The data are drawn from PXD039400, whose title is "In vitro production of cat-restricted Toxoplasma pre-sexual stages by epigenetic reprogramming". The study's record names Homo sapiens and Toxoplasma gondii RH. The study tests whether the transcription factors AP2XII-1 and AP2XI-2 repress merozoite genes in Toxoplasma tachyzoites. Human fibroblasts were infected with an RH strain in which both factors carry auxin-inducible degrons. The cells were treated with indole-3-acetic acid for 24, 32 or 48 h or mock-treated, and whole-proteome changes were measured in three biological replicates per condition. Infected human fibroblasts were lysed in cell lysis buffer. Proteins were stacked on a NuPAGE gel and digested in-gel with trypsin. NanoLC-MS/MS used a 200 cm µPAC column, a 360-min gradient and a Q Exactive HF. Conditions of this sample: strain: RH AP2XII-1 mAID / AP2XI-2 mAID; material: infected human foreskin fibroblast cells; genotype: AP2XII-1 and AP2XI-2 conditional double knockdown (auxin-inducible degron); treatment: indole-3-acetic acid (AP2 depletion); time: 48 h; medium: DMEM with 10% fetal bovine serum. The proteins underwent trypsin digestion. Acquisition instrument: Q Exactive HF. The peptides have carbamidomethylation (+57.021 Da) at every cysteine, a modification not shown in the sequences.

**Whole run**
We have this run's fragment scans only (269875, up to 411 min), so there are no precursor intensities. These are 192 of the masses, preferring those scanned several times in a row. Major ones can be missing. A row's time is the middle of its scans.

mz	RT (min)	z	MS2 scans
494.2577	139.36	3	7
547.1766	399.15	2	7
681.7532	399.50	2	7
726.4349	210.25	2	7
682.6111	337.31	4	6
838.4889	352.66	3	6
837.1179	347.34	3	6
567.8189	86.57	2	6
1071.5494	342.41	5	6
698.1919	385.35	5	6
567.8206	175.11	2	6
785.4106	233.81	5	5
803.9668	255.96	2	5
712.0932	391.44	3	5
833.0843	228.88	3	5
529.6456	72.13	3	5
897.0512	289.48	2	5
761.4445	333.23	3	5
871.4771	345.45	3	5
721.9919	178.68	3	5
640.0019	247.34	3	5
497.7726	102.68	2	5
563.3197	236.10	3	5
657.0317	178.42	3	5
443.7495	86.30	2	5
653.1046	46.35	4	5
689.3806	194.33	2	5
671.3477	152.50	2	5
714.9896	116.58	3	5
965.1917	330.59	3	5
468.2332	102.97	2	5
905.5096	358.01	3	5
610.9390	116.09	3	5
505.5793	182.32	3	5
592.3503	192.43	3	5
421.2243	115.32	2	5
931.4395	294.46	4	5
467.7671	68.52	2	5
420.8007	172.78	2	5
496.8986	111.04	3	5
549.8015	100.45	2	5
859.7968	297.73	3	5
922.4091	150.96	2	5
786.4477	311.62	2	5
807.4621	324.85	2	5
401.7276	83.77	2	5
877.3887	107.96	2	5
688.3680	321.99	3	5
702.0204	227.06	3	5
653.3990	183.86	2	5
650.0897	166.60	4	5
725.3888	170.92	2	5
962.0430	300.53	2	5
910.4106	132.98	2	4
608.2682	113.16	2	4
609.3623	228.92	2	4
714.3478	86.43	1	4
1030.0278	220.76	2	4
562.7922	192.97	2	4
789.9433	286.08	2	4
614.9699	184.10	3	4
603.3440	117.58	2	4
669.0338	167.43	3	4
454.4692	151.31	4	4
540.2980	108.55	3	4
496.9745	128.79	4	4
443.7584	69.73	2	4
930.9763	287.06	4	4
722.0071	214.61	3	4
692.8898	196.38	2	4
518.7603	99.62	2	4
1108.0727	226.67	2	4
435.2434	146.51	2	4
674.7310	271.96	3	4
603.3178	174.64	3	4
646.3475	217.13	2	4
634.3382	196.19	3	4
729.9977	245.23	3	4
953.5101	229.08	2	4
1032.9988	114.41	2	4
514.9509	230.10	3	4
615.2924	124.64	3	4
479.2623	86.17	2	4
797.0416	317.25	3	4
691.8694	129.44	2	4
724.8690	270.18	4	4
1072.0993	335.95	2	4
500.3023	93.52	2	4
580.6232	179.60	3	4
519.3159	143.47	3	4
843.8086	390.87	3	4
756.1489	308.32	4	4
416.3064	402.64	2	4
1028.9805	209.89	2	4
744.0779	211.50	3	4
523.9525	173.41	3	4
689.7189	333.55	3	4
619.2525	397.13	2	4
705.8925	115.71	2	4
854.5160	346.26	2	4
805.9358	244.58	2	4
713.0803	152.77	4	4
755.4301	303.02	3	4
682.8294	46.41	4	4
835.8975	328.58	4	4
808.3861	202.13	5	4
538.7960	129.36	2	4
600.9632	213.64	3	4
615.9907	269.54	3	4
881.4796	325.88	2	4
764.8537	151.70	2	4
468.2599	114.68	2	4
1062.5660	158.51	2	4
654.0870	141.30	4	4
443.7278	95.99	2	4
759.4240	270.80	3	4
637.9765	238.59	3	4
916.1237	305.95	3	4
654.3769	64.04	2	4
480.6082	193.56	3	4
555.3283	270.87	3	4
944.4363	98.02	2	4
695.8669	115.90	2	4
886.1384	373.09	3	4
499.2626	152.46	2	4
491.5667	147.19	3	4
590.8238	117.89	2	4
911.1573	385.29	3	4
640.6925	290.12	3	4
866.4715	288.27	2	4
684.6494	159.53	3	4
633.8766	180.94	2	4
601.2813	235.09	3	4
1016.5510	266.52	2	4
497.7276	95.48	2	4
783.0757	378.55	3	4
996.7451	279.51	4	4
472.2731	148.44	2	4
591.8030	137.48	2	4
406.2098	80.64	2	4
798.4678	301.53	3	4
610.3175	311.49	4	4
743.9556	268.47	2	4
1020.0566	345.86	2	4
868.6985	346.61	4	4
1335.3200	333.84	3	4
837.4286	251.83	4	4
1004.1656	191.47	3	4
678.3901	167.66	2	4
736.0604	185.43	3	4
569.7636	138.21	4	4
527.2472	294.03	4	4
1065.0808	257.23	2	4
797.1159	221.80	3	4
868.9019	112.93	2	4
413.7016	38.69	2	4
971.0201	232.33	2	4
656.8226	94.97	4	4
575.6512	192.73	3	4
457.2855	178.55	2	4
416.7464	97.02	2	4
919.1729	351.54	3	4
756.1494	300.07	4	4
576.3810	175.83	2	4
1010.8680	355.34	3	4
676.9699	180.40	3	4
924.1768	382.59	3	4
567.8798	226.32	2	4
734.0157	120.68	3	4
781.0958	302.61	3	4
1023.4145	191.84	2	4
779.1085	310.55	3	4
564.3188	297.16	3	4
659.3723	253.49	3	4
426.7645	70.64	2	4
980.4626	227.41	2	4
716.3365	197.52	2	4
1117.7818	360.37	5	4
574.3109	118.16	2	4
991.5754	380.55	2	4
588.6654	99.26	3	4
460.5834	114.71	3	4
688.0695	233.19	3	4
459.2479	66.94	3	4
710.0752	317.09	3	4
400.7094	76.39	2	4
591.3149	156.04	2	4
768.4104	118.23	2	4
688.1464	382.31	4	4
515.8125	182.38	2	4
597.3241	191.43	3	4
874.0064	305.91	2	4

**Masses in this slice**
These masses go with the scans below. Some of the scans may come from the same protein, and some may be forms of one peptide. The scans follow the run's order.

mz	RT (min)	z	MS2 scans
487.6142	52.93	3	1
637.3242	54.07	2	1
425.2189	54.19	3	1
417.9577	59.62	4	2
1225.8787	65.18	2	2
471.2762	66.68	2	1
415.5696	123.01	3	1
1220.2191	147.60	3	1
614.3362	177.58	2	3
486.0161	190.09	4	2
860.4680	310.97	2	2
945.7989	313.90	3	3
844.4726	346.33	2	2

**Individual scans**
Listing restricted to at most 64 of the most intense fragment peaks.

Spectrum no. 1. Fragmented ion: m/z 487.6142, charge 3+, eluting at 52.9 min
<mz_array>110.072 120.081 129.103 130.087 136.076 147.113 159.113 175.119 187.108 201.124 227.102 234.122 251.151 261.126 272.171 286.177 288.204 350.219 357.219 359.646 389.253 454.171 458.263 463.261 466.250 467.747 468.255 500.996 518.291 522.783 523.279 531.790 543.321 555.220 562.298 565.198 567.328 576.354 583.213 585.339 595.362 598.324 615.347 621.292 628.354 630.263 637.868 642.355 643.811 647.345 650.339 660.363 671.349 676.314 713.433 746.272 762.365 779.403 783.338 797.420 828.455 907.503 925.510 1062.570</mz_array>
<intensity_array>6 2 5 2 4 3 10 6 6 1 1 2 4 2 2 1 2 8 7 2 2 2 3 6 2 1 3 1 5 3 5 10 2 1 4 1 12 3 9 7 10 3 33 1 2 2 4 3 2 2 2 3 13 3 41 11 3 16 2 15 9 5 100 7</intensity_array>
Assignments: [(110.072, "H immonium"), (129.103, "y1-H2O"), (130.087, "y1-NH3"), (147.113, "y1"), (159.113, "a2"), (187.108, "b2"), (251.151, "int(IH)"), (286.177, "b3"), (350.219, "int(VIH)"), (357.219, "y6 2+"), (458.263, "y4"), (463.261, "y8 2+"), (468.255, "int(PDVR)"), (522.783, "y9-H2O 2+"), (523.279, "y9-NH3 2+"), (531.790, "y9 2+"), (637.868, "y11 2+"), (713.433, "y6"), (828.455, "y7"), (907.503, "y8-H2O"), (925.510, "y8"), (1062.570, "y9")]
Candidate: SVVIHPDVRPVDK
Estimated confidence: almost certain
Could also be: nothing close
From: Dihydropteroate synthase (TGRH88_070590, O44030, Toxoplasma gondii)

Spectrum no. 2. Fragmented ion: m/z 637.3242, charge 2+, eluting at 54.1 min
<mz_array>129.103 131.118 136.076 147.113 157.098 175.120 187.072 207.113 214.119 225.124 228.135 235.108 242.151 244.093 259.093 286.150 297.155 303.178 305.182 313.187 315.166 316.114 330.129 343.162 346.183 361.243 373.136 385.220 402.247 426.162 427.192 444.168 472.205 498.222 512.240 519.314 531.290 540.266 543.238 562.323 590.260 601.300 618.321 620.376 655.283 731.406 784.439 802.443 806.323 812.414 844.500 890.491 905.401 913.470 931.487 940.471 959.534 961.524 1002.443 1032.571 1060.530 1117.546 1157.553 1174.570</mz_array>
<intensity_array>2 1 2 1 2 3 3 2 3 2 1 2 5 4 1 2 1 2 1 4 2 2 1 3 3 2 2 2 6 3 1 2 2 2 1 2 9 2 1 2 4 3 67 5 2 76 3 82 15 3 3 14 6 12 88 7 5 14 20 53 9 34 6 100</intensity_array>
Assignments: [(129.103, "a2"), (157.098, "b2"), (175.120, "y1"), (187.072, "int(GE)"), (214.119, "b3"), (228.135, "int(VQ)"), (244.093, "int(GGE)"), (259.093, "int(EE)"), (286.150, "y2-NH3"), (303.178, "y2"), (315.166, "a4"), (316.114, "int(GEE)"), (330.129, "int(EEA)"), (343.162, "b4"), (373.136, "int(GGEE)"), (385.220, "y3-NH3"), (402.247, "y3"), (472.205, "b5"), (531.290, "y4"), (543.238, "b6"), (601.300, "y5-NH3"), (618.321, "y5"), (731.406, "y6"), (784.439, "y7-H2O"), (802.443, "y7"), (913.470, "y8-H2O"), (931.487, "y8"), (1060.530, "y9"), (1117.546, "y10"), (1157.553, "y11-NH3"), (1174.570, "y11")]
Candidate: VGGEEALSEVQR
Estimated confidence: almost certain
Could also be: nothing close
From: Dihydropteroate synthase (TGRH88_070590, O44030, Toxoplasma gondii)
Probably co-isolated: LQAAGNVTSATLK (2+, m/z 637.36): y1 147.113, b2 242.151, b3 313.187, y3 361.243, y5 519.314, y9 890.491, y11 1032.571

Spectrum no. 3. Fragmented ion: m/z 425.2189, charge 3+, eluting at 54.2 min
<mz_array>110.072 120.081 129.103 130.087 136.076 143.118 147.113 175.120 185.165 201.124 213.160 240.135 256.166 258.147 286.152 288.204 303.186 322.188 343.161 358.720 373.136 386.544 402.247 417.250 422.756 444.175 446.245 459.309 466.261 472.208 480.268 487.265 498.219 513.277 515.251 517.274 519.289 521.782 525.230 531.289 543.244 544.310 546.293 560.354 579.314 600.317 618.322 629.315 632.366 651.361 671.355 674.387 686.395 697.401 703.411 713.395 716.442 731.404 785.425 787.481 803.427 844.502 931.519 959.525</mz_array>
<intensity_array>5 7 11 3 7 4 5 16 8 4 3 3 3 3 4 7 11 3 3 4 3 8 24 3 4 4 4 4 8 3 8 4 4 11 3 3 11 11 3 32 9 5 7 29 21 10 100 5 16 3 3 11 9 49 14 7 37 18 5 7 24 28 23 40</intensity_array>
The same neutral mass as scan 2, at another charge and at about the same time. Recurring here: scan 2's b4, b5, b6, y1, y3, y4, y5 and y6.
Assignments: [(129.103, "a2"), (175.120, "y1"), (286.152, "y2-NH3"), (343.161, "b4"), (373.136, "int(GGEE)"), (402.247, "y3"), (472.208, "b5"), (513.277, "y4-H2O"), (525.230, "b6-H2O"), (531.289, "y4"), (543.244, "b6"), (600.317, "y5-H2O"), (618.322, "y5"), (713.395, "y6-H2O"), (731.404, "y6"), (785.425, "y7-NH3")]
Candidate: VGGEEALSEVQR
Estimated confidence: almost certain
Could also be: nothing close
From: Dihydropteroate synthase (TGRH88_070590, O44030, Toxoplasma gondii)
Probably co-isolated: VLVDGAGVTGVKR (3+, m/z 424.26): b2 213.160, y5 560.354, y7 716.442, y8 787.481, y9 844.502, y10 959.525

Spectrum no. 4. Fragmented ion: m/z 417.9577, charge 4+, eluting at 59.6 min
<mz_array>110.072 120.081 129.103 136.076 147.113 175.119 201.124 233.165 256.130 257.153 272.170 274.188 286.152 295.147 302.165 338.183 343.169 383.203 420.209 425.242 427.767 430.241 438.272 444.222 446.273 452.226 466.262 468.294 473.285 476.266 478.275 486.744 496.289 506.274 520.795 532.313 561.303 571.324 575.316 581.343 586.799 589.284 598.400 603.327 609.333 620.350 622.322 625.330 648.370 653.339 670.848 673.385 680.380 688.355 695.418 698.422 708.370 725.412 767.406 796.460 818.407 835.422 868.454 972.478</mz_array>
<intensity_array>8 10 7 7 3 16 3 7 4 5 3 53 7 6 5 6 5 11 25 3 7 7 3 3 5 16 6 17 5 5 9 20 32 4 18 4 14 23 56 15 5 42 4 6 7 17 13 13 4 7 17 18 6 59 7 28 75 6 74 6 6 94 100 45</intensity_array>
Assignments: [(110.072, "H immonium"), (120.081, "F immonium"), (136.076, "Y immonium"), (175.119, "y1"), (256.130, "int(PAS)"), (295.147, "y4 2+"), (338.183, "y2"), (452.226, "y3"), (486.744, "y7 2+"), (506.274, "int(PASLH)"), (586.799, "y9 2+"), (589.284, "y4"), (603.327, "int(PPASLH)"), (622.322, "y10 2+"), (653.339, "int(PASLHF)"), (670.848, "y11 2+"), (688.355, "y5"), (835.422, "y6"), (972.478, "y7")]
Candidate: CAPPASLHFVHNYR
Estimated confidence: almost certain
Could also be: nothing close
From: Dihydropteroate synthase (TGRH88_070590, O44030, Toxoplasma gondii)

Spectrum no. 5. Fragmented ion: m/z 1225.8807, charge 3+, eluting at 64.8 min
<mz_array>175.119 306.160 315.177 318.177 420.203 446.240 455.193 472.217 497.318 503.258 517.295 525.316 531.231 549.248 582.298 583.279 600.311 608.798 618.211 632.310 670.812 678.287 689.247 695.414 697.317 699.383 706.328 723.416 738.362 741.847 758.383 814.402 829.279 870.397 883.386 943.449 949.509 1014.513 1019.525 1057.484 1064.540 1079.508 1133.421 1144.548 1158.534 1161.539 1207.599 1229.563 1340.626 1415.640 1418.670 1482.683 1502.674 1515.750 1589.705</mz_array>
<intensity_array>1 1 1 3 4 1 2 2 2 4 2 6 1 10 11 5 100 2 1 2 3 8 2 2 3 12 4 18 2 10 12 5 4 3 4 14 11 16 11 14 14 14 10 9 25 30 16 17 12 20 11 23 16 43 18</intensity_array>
Assignments: [(315.177, "b3"), (318.177, "y3"), (446.240, "y4"), (497.318, "a5"), (503.258, "y5"), (525.316, "b5"), (583.279, "y6-NH3"), (600.311, "y6"), (618.211, "int(PEDM[+15.9949]E)"), (670.812, "b12 2+"), (689.247, "int(PEDM[+15.9949]EA)"), (697.317, "b13-H2O 2+"), (699.383, "y7"), (706.328, "b13 2+"), (723.416, "b7"), (741.847, "b14 2+"), (814.402, "y8"), (943.449, "y9"), (949.509, "b9"), (1057.484, "y10"), (1064.540, "b10"), (1158.534, "y11"), (1229.563, "y12"), (1340.626, "b12"), (1415.640, "y14"), (1482.683, "b14"), (1502.674, "y15"), (1589.705, "y16")]
Candidate: TGRPLPTPEDM[+15.9949]EAALNDCTSSGEATNEDVPGQGNK with an M+1 precursor
Estimated confidence: highly likely
Could also be: TGRPLPTPEDM[+15.9949]EAALN[+0.9840]DCTSSGEATNEDVPGQGNK (less likely)
Either deamidation, or the instrument picked a heavier isotope.
From: Dihydropteroate synthase (TGRH88_070590, O44030, Toxoplasma gondii)

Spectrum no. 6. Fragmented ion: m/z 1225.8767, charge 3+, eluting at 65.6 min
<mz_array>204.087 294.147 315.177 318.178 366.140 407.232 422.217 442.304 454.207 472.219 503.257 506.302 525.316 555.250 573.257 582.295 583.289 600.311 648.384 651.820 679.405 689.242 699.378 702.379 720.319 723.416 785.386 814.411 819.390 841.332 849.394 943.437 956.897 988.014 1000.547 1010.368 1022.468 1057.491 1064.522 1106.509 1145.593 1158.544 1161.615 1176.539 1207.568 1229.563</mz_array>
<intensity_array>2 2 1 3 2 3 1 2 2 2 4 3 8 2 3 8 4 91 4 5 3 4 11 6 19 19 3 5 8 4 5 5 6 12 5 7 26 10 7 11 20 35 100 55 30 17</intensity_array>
Assignments: [(315.177, "b3"), (318.178, "y3"), (454.207, "int(PGQGN)"), (472.219, "y9 2+"), (503.257, "y5"), (525.316, "b5"), (583.289, "y6-NH3"), (600.311, "y6"), (689.242, "int(PEDM[+15.9949]EA)"), (699.378, "y7"), (723.416, "b7"), (814.411, "y8"), (943.437, "y9"), (1057.491, "y10"), (1064.522, "b10"), (1158.544, "y11"), (1229.563, "y12")]
Candidate: TGRPLPTPEDM[+15.9949]EAALN[+0.9840]DCTSSGEATNEDVPGQGNK
Estimated confidence: about even
Could also be: TGRPLPTPEDM[+15.9949]EAALNDCTSSGEATNEDVPGQGNK with an M+1 precursor (less likely)
Either deamidation, or the instrument picked a heavier isotope.
From: Dihydropteroate synthase (TGRH88_070590, O44030, Toxoplasma gondii)

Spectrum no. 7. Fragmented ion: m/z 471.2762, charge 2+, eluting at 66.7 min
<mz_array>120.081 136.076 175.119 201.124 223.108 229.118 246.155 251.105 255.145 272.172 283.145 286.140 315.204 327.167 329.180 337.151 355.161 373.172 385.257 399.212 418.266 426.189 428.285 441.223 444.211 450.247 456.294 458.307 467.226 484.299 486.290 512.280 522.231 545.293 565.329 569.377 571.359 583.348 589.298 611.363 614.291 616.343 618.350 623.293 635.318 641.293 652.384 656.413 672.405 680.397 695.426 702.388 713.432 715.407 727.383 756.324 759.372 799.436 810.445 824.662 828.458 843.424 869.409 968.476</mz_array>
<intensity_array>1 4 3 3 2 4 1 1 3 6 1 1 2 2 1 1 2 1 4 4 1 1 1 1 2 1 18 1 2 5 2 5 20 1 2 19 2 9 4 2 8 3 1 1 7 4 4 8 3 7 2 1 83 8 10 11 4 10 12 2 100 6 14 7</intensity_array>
Assignments: [(175.119, "y1"), (201.124, "a2"), (229.118, "b2"), (255.145, "y2-NH3"), (272.172, "y2"), (286.140, "b3"), (329.180, "int(GSLA)"), (355.161, "b4-H2O"), (373.172, "b4"), (385.257, "y3"), (456.294, "y4"), (569.377, "y5"), (656.413, "y6"), (695.426, "y7-H2O"), (713.432, "y7"), (810.445, "y8-H2O"), (828.458, "y8")]
Candidate: IDGSLAIPR
Estimated confidence: almost certain
Could also be: nothing close
From: Dihydropteroate synthase (TGRH88_070590, O44030, Toxoplasma gondii)

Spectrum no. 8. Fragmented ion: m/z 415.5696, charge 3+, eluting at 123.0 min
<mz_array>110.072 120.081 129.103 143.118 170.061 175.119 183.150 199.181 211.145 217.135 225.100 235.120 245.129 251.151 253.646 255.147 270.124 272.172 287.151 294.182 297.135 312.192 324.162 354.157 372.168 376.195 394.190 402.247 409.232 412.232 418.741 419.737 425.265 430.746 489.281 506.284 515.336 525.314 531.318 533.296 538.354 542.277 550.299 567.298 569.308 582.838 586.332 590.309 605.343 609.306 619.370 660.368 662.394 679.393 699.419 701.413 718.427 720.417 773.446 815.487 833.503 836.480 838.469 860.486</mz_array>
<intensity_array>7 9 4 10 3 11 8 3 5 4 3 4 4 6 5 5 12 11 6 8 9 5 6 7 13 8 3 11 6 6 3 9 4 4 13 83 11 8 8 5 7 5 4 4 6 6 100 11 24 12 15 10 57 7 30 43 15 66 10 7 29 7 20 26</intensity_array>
Assignments: [(110.072, "H immonium"), (175.119, "y1"), (253.646, "y4 2+"), (255.147, "y2-NH3"), (272.172, "y2"), (287.151, "a2"), (294.182, "int(PLT-H2O)"), (297.135, "b2-H2O"), (312.192, "int(PLT)"), (394.190, "b3-H2O"), (409.232, "y3"), (506.284, "y4"), (609.306, "b5-NH3"), (619.370, "y5"), (720.417, "y6"), (815.487, "y7-H2O"), (833.503, "y7")]
Candidate: QWPLTLPHPR
Estimated confidence: almost certain
Could also be: nothing close
From: Dihydropteroate synthase (TGRH88_070590, O44030, Toxoplasma gondii)

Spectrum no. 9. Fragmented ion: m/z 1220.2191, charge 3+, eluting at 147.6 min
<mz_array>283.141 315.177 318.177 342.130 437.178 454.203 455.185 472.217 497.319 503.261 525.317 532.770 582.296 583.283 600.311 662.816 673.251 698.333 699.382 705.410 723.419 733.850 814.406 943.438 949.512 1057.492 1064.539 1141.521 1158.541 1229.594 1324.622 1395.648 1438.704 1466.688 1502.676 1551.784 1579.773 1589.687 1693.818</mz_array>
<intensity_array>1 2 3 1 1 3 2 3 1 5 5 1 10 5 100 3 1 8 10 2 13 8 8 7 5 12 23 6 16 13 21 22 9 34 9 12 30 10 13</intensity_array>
Assignments: [(283.141, "int(PGQ)"), (315.177, "b3"), (318.177, "y3"), (342.130, "int(PED)"), (454.203, "int(PGQGN)"), (497.319, "a5"), (503.261, "y5"), (525.317, "b5"), (532.770, "b10 2+"), (583.283, "y6-NH3"), (600.311, "y6"), (662.816, "b12 2+"), (673.251, "int(PEDMEA)"), (698.333, "b13 2+"), (699.382, "y7"), (705.410, "b7-H2O"), (723.419, "b7"), (733.850, "b14 2+"), (814.406, "y8"), (943.438, "y9"), (949.512, "b9"), (1057.492, "y10"), (1064.539, "b10"), (1141.521, "y11-NH3"), (1158.541, "y11"), (1229.594, "y12"), (1324.622, "b12"), (1395.648, "b13"), (1438.704, "a14"), (1466.688, "b14"), (1502.676, "y15"), (1551.784, "a15"), (1579.773, "b15"), (1589.687, "y16"), (1693.818, "b16")]
Candidate: TGRPLPTPEDMEAALNDCTSSGEATNEDVPGQGNK
Estimated confidence: almost certain
Could also be: nothing close
From: Dihydropteroate synthase (TGRH88_070590, O44030, Toxoplasma gondii)

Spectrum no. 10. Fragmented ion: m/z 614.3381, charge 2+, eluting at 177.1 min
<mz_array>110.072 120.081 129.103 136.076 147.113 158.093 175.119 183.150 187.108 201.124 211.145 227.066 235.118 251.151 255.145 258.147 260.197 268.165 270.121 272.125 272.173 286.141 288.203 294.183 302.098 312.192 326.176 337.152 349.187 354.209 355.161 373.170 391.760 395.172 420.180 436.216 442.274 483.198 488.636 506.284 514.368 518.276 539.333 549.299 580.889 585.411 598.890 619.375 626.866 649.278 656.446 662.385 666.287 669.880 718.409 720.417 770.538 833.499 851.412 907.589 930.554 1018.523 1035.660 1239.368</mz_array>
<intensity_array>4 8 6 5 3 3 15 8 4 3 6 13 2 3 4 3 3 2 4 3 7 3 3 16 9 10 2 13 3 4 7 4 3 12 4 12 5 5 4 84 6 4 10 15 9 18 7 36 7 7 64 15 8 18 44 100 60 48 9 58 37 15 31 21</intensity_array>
Relative to scan 8, this peptide measures about 17.03 Da lighter. Shared peaks include that scan's y1, y2, y4, y5, y6 and y7.
Assignments: [(110.072, "H immonium"), (158.093, "y1-NH3"), (175.119, "y1"), (255.145, "y2-NH3"), (270.121, "a2"), (272.173, "y2"), (294.183, "int(PLT-H2O)"), (312.192, "int(PLT)"), (395.172, "b3"), (506.284, "y4"), (518.276, "b9-H2O 2+"), (619.375, "y5"), (720.417, "y6"), (833.499, "y7"), (930.554, "y8")]
Candidate: [-17.0265]-QWPLTLPHPR
Estimated confidence: almost certain
Could also be: nothing close
From: Dihydropteroate synthase (TGRH88_070590, O44030, Toxoplasma gondii)

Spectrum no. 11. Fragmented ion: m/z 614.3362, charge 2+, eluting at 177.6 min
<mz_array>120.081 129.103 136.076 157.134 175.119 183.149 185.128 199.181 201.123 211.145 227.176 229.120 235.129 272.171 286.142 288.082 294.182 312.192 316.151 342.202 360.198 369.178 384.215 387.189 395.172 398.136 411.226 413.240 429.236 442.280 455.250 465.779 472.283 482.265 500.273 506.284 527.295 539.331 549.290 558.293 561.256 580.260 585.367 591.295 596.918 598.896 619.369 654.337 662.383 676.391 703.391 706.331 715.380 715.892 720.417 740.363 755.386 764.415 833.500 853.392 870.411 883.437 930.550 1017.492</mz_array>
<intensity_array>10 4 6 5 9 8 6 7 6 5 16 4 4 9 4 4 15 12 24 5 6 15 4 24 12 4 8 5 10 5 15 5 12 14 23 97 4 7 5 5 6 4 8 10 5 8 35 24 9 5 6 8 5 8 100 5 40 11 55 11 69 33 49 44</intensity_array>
Same precursor as scan 10. The peaks in common include scan 10's b3, y1, y2, y4, y5, y6, y7 and y8.
Assignments: [(175.119, "y1"), (272.171, "y2"), (294.182, "int(PLT-H2O)"), (312.192, "int(PLT)"), (395.172, "b3"), (465.779, "y8 2+"), (506.284, "y4"), (591.295, "b5-H2O"), (619.369, "y5"), (703.391, "y6-NH3"), (720.417, "y6"), (833.500, "y7"), (930.550, "y8")]
Candidate: [-17.0265]-QWPLTLPHPR
Estimated confidence: almost certain
Could also be: nothing close
From: Dihydropteroate synthase (TGRH88_070590, O44030, Toxoplasma gondii)

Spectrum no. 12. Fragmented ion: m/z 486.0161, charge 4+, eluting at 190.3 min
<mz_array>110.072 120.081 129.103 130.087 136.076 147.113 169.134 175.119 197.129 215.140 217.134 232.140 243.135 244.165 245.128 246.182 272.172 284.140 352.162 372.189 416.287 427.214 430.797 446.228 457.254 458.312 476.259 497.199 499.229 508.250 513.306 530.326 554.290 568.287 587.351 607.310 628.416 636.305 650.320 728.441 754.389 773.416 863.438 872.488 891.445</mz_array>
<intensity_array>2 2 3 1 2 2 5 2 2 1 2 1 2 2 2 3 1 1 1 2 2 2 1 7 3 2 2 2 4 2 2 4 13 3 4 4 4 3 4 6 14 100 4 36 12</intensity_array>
Assignments: [(110.072, "H immonium"), (120.081, "F immonium"), (129.103, "a2"), (130.087, "y1-NH3"), (136.076, "Y immonium"), (147.113, "y1"), (246.182, "y2"), (352.162, "int(VHD)"), (416.287, "y4"), (446.228, "b8 2+"), (499.229, "int(HDVF)"), (508.250, "b5"), (513.306, "y5-NH3"), (530.326, "y5"), (568.287, "b10 2+"), (754.389, "b7"), (891.445, "b8")]
Candidate: GVVHDVFHPFYLNAVVK
Estimated confidence: almost certain
Could also be: nothing close
From: Dihydropteroate synthase (TGRH88_070590, O44030, Toxoplasma gondii)

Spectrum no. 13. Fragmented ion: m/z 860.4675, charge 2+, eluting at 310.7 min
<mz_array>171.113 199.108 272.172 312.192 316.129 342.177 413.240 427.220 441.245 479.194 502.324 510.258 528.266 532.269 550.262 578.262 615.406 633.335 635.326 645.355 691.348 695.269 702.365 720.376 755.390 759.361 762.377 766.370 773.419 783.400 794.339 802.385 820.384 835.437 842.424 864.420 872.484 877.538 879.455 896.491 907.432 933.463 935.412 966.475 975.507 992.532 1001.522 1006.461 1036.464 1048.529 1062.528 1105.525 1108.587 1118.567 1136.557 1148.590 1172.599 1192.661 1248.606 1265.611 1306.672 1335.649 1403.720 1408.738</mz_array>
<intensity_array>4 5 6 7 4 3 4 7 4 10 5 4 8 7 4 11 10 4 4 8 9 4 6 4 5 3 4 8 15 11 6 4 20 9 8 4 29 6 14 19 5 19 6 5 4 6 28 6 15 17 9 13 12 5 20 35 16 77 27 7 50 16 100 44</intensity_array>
Assignments: [(171.113, "a2"), (199.108, "b2"), (312.192, "b3"), (413.240, "b4"), (427.220, "int(PITD)"), (479.194, "int(PW[+31.9898]Y)"), (502.324, "y4"), (510.258, "b5-H2O"), (528.266, "b5"), (578.262, "int(PW[+31.9898]YV)"), (615.406, "y5"), (691.348, "int(PW[+31.9898]YVL)"), (820.384, "int(PW[+31.9898]YVLE)"), (877.538, "y7"), (1006.461, "b8"), (1105.525, "b9"), (1192.661, "y9"), (1408.738, "y11")]
Candidate: TPITDPW[+31.9898]YVLEILK
Estimated confidence: highly likely
Could also be: nothing close
From: Dihydropteroate synthase (TGRH88_070590, O44030, Toxoplasma gondii)

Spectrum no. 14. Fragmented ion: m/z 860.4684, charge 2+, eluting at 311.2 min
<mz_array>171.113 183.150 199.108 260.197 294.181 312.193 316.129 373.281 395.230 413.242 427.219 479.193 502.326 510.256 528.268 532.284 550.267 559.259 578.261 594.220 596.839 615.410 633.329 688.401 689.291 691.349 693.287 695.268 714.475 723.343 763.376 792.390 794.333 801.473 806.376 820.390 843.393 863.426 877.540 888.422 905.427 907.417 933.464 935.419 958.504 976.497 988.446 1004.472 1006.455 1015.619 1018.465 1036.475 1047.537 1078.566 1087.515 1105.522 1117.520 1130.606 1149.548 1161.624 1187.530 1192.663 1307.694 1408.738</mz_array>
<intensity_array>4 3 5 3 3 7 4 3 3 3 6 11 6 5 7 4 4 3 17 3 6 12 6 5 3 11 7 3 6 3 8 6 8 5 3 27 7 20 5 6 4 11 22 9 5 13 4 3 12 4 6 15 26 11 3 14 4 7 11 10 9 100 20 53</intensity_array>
The same precursor as scan 13. The peaks in common include that scan's b5, b8, b9, y4, y5, y7, y9 and y11.
Assignments: [(171.113, "a2"), (199.108, "b2"), (260.197, "y2"), (294.181, "b3-H2O"), (312.193, "b3"), (316.129, "int(PW[+31.9898])"), (373.281, "y3"), (395.230, "b4-H2O"), (413.242, "b4"), (427.219, "int(PITD)"), (479.193, "int(PW[+31.9898]Y)"), (502.326, "y4"), (510.256, "b5-H2O"), (528.268, "b5"), (578.261, "int(PW[+31.9898]YV)"), (594.220, "int(DPW[+31.9898]Y)"), (596.839, "y9 2+"), (615.410, "y5"), (691.349, "int(PW[+31.9898]YVL)"), (714.475, "y6"), (820.390, "int(PW[+31.9898]YVLE)"), (843.393, "b7"), (877.540, "y7"), (988.446, "b8-H2O"), (1006.455, "b8"), (1087.515, "b9-H2O"), (1105.522, "b9"), (1192.663, "y9"), (1307.694, "y10"), (1408.738, "y11")]
Candidate: TPITDPW[+31.9898]YVLEILK
Estimated confidence: highly likely
Could also be: nothing close
From: Dihydropteroate synthase (TGRH88_070590, O44030, Toxoplasma gondii)

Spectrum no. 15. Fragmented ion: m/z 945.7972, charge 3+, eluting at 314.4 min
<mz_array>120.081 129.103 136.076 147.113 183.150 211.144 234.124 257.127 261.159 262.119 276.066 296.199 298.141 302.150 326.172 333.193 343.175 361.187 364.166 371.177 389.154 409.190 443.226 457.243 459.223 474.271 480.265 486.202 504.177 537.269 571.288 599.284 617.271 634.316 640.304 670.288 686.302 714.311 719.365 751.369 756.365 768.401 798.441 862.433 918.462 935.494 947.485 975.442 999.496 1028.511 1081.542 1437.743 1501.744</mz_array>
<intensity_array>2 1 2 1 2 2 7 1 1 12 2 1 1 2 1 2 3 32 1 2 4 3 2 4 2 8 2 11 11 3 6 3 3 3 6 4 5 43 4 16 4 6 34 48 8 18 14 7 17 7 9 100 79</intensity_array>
Assignments: [(120.081, "F immonium"), (129.103, "y1-H2O"), (136.076, "Y immonium"), (147.113, "y1"), (183.150, "int(PL-CO)"), (211.144, "int(PL)"), (234.124, "a2"), (261.159, "int(LF)"), (262.119, "b2"), (276.066, "int(CD)"), (326.172, "int(LDP)"), (333.193, "a3"), (343.175, "b3-H2O"), (361.187, "b3"), (371.177, "int(PLC)"), (457.243, "b4-NH3"), (474.271, "b4"), (486.202, "int(PLCD)"), (504.177, "int(CDLD)"), (537.269, "y5"), (599.284, "int(PLCDL)"), (714.311, "int(PLCDLD)"), (751.369, "y13 2+"), (798.441, "y8-CH4SO"), (862.433, "y8"), (935.494, "y9-CH4SO"), (999.496, "y9"), (1437.743, "y13-CH4SO"), (1501.744, "y13")]
Candidate: NFVLFPLCDLDPEYIHPVEGM[+15.9949]SVK
Estimated confidence: highly likely
Could also be: nothing close
From: Dihydropteroate synthase (TGRH88_070590, O44030, Toxoplasma gondii)

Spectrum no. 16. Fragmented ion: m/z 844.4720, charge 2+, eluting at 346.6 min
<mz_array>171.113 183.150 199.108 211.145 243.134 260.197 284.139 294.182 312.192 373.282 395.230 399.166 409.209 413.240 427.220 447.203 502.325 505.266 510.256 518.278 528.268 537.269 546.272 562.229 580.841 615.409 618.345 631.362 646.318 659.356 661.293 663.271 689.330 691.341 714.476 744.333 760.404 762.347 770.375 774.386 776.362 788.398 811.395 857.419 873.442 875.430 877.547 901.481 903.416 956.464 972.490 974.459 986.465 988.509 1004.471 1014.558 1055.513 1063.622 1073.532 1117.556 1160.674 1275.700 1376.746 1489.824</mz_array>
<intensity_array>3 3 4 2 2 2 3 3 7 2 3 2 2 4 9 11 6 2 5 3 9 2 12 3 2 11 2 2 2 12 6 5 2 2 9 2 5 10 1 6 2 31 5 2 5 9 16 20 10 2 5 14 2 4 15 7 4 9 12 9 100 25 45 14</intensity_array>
Against scan 13, this peptide measures about 31.99 Da lighter. The peaks in common include that scan's b2, b3, b4, b5, y4, y5 and y7. Shifted by that mass: scan 13's b8 to 974.459, b9 to 1073.532, y9 to 1160.674, y11 to 1376.746.
Assignments: [(171.113, "a2"), (183.150, "int(PI-CO)"), (199.108, "b2"), (211.145, "int(PI)"), (243.134, "int(LE)"), (260.197, "y2"), (284.139, "int(PW)"), (294.182, "b3-H2O"), (312.192, "b3"), (373.282, "y3"), (395.230, "b4-H2O"), (399.166, "int(DPW)"), (413.240, "b4"), (427.220, "int(PITD)"), (447.203, "int(PWY)"), (502.325, "y4"), (505.266, "int(YVLE)"), (510.256, "b5-H2O"), (528.268, "b5"), (546.272, "int(PWYV)"), (562.229, "int(DPWY)"), (580.841, "y9 2+"), (615.409, "y5"), (659.356, "int(PWYVL)"), (714.476, "y6"), (788.398, "int(PWYVLE)"), (811.395, "b7"), (877.547, "y7"), (974.459, "b8"), (1055.513, "b9-H2O"), (1063.622, "y8"), (1073.532, "b9"), (1160.674, "y9"), (1275.700, "y10"), (1376.746, "y11"), (1489.824, "y12")]
Candidate: TPITDPWYVLEILK
Estimated confidence: almost certain
Could also be: nothing close
From: Dihydropteroate synthase (TGRH88_070590, O44030, Toxoplasma gondii)

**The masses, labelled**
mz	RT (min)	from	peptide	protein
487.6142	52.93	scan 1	SVVIHPDVRPVDK	Dihydropteroate synthase (O44030)
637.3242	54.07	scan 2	VGGEEALSEVQR	Dihydropteroate synthase (O44030)
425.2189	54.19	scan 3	VGGEEALSEVQR	Dihydropteroate synthase (O44030)
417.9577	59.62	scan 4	CAPPASLHFVHNYR	Dihydropteroate synthase (O44030)
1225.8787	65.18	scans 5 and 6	TGRPLPTPEDM[+15.9949]EAALNDCTSSGEATNEDVPGQGNK with an M+1 precursor	Dihydropteroate synthase (O44030)
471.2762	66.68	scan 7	IDGSLAIPR	Dihydropteroate synthase (O44030)
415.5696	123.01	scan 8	QWPLTLPHPR	Dihydropteroate synthase (O44030)
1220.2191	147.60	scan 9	TGRPLPTPEDMEAALNDCTSSGEATNEDVPGQGNK	Dihydropteroate synthase (O44030)
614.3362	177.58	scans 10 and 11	[-17.0265]-QWPLTLPHPR	Dihydropteroate synthase (O44030)
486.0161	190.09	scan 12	GVVHDVFHPFYLNAVVK	Dihydropteroate synthase (O44030)
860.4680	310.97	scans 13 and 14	TPITDPW[+31.9898]YVLEILK	Dihydropteroate synthase (O44030)
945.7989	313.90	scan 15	NFVLFPLCDLDPEYIHPVEGM[+15.9949]SVK	Dihydropteroate synthase (O44030)
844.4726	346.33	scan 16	TPITDPWYVLEILK	Dihydropteroate synthase (O44030)

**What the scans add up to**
- Scans 1, 2, 3, 4, 5, 6, 7, 8, 9, 10, 11, 12, 13, 14, 15 and 16: 9 peptides of Dihydropteroate synthase (TGRH88_070590, O44030, Toxoplasma gondii). These scans cover residues 147-163, 166-179, 185-219, 257-279, 284-307, 353-375 and 414-425 of its 748 residues.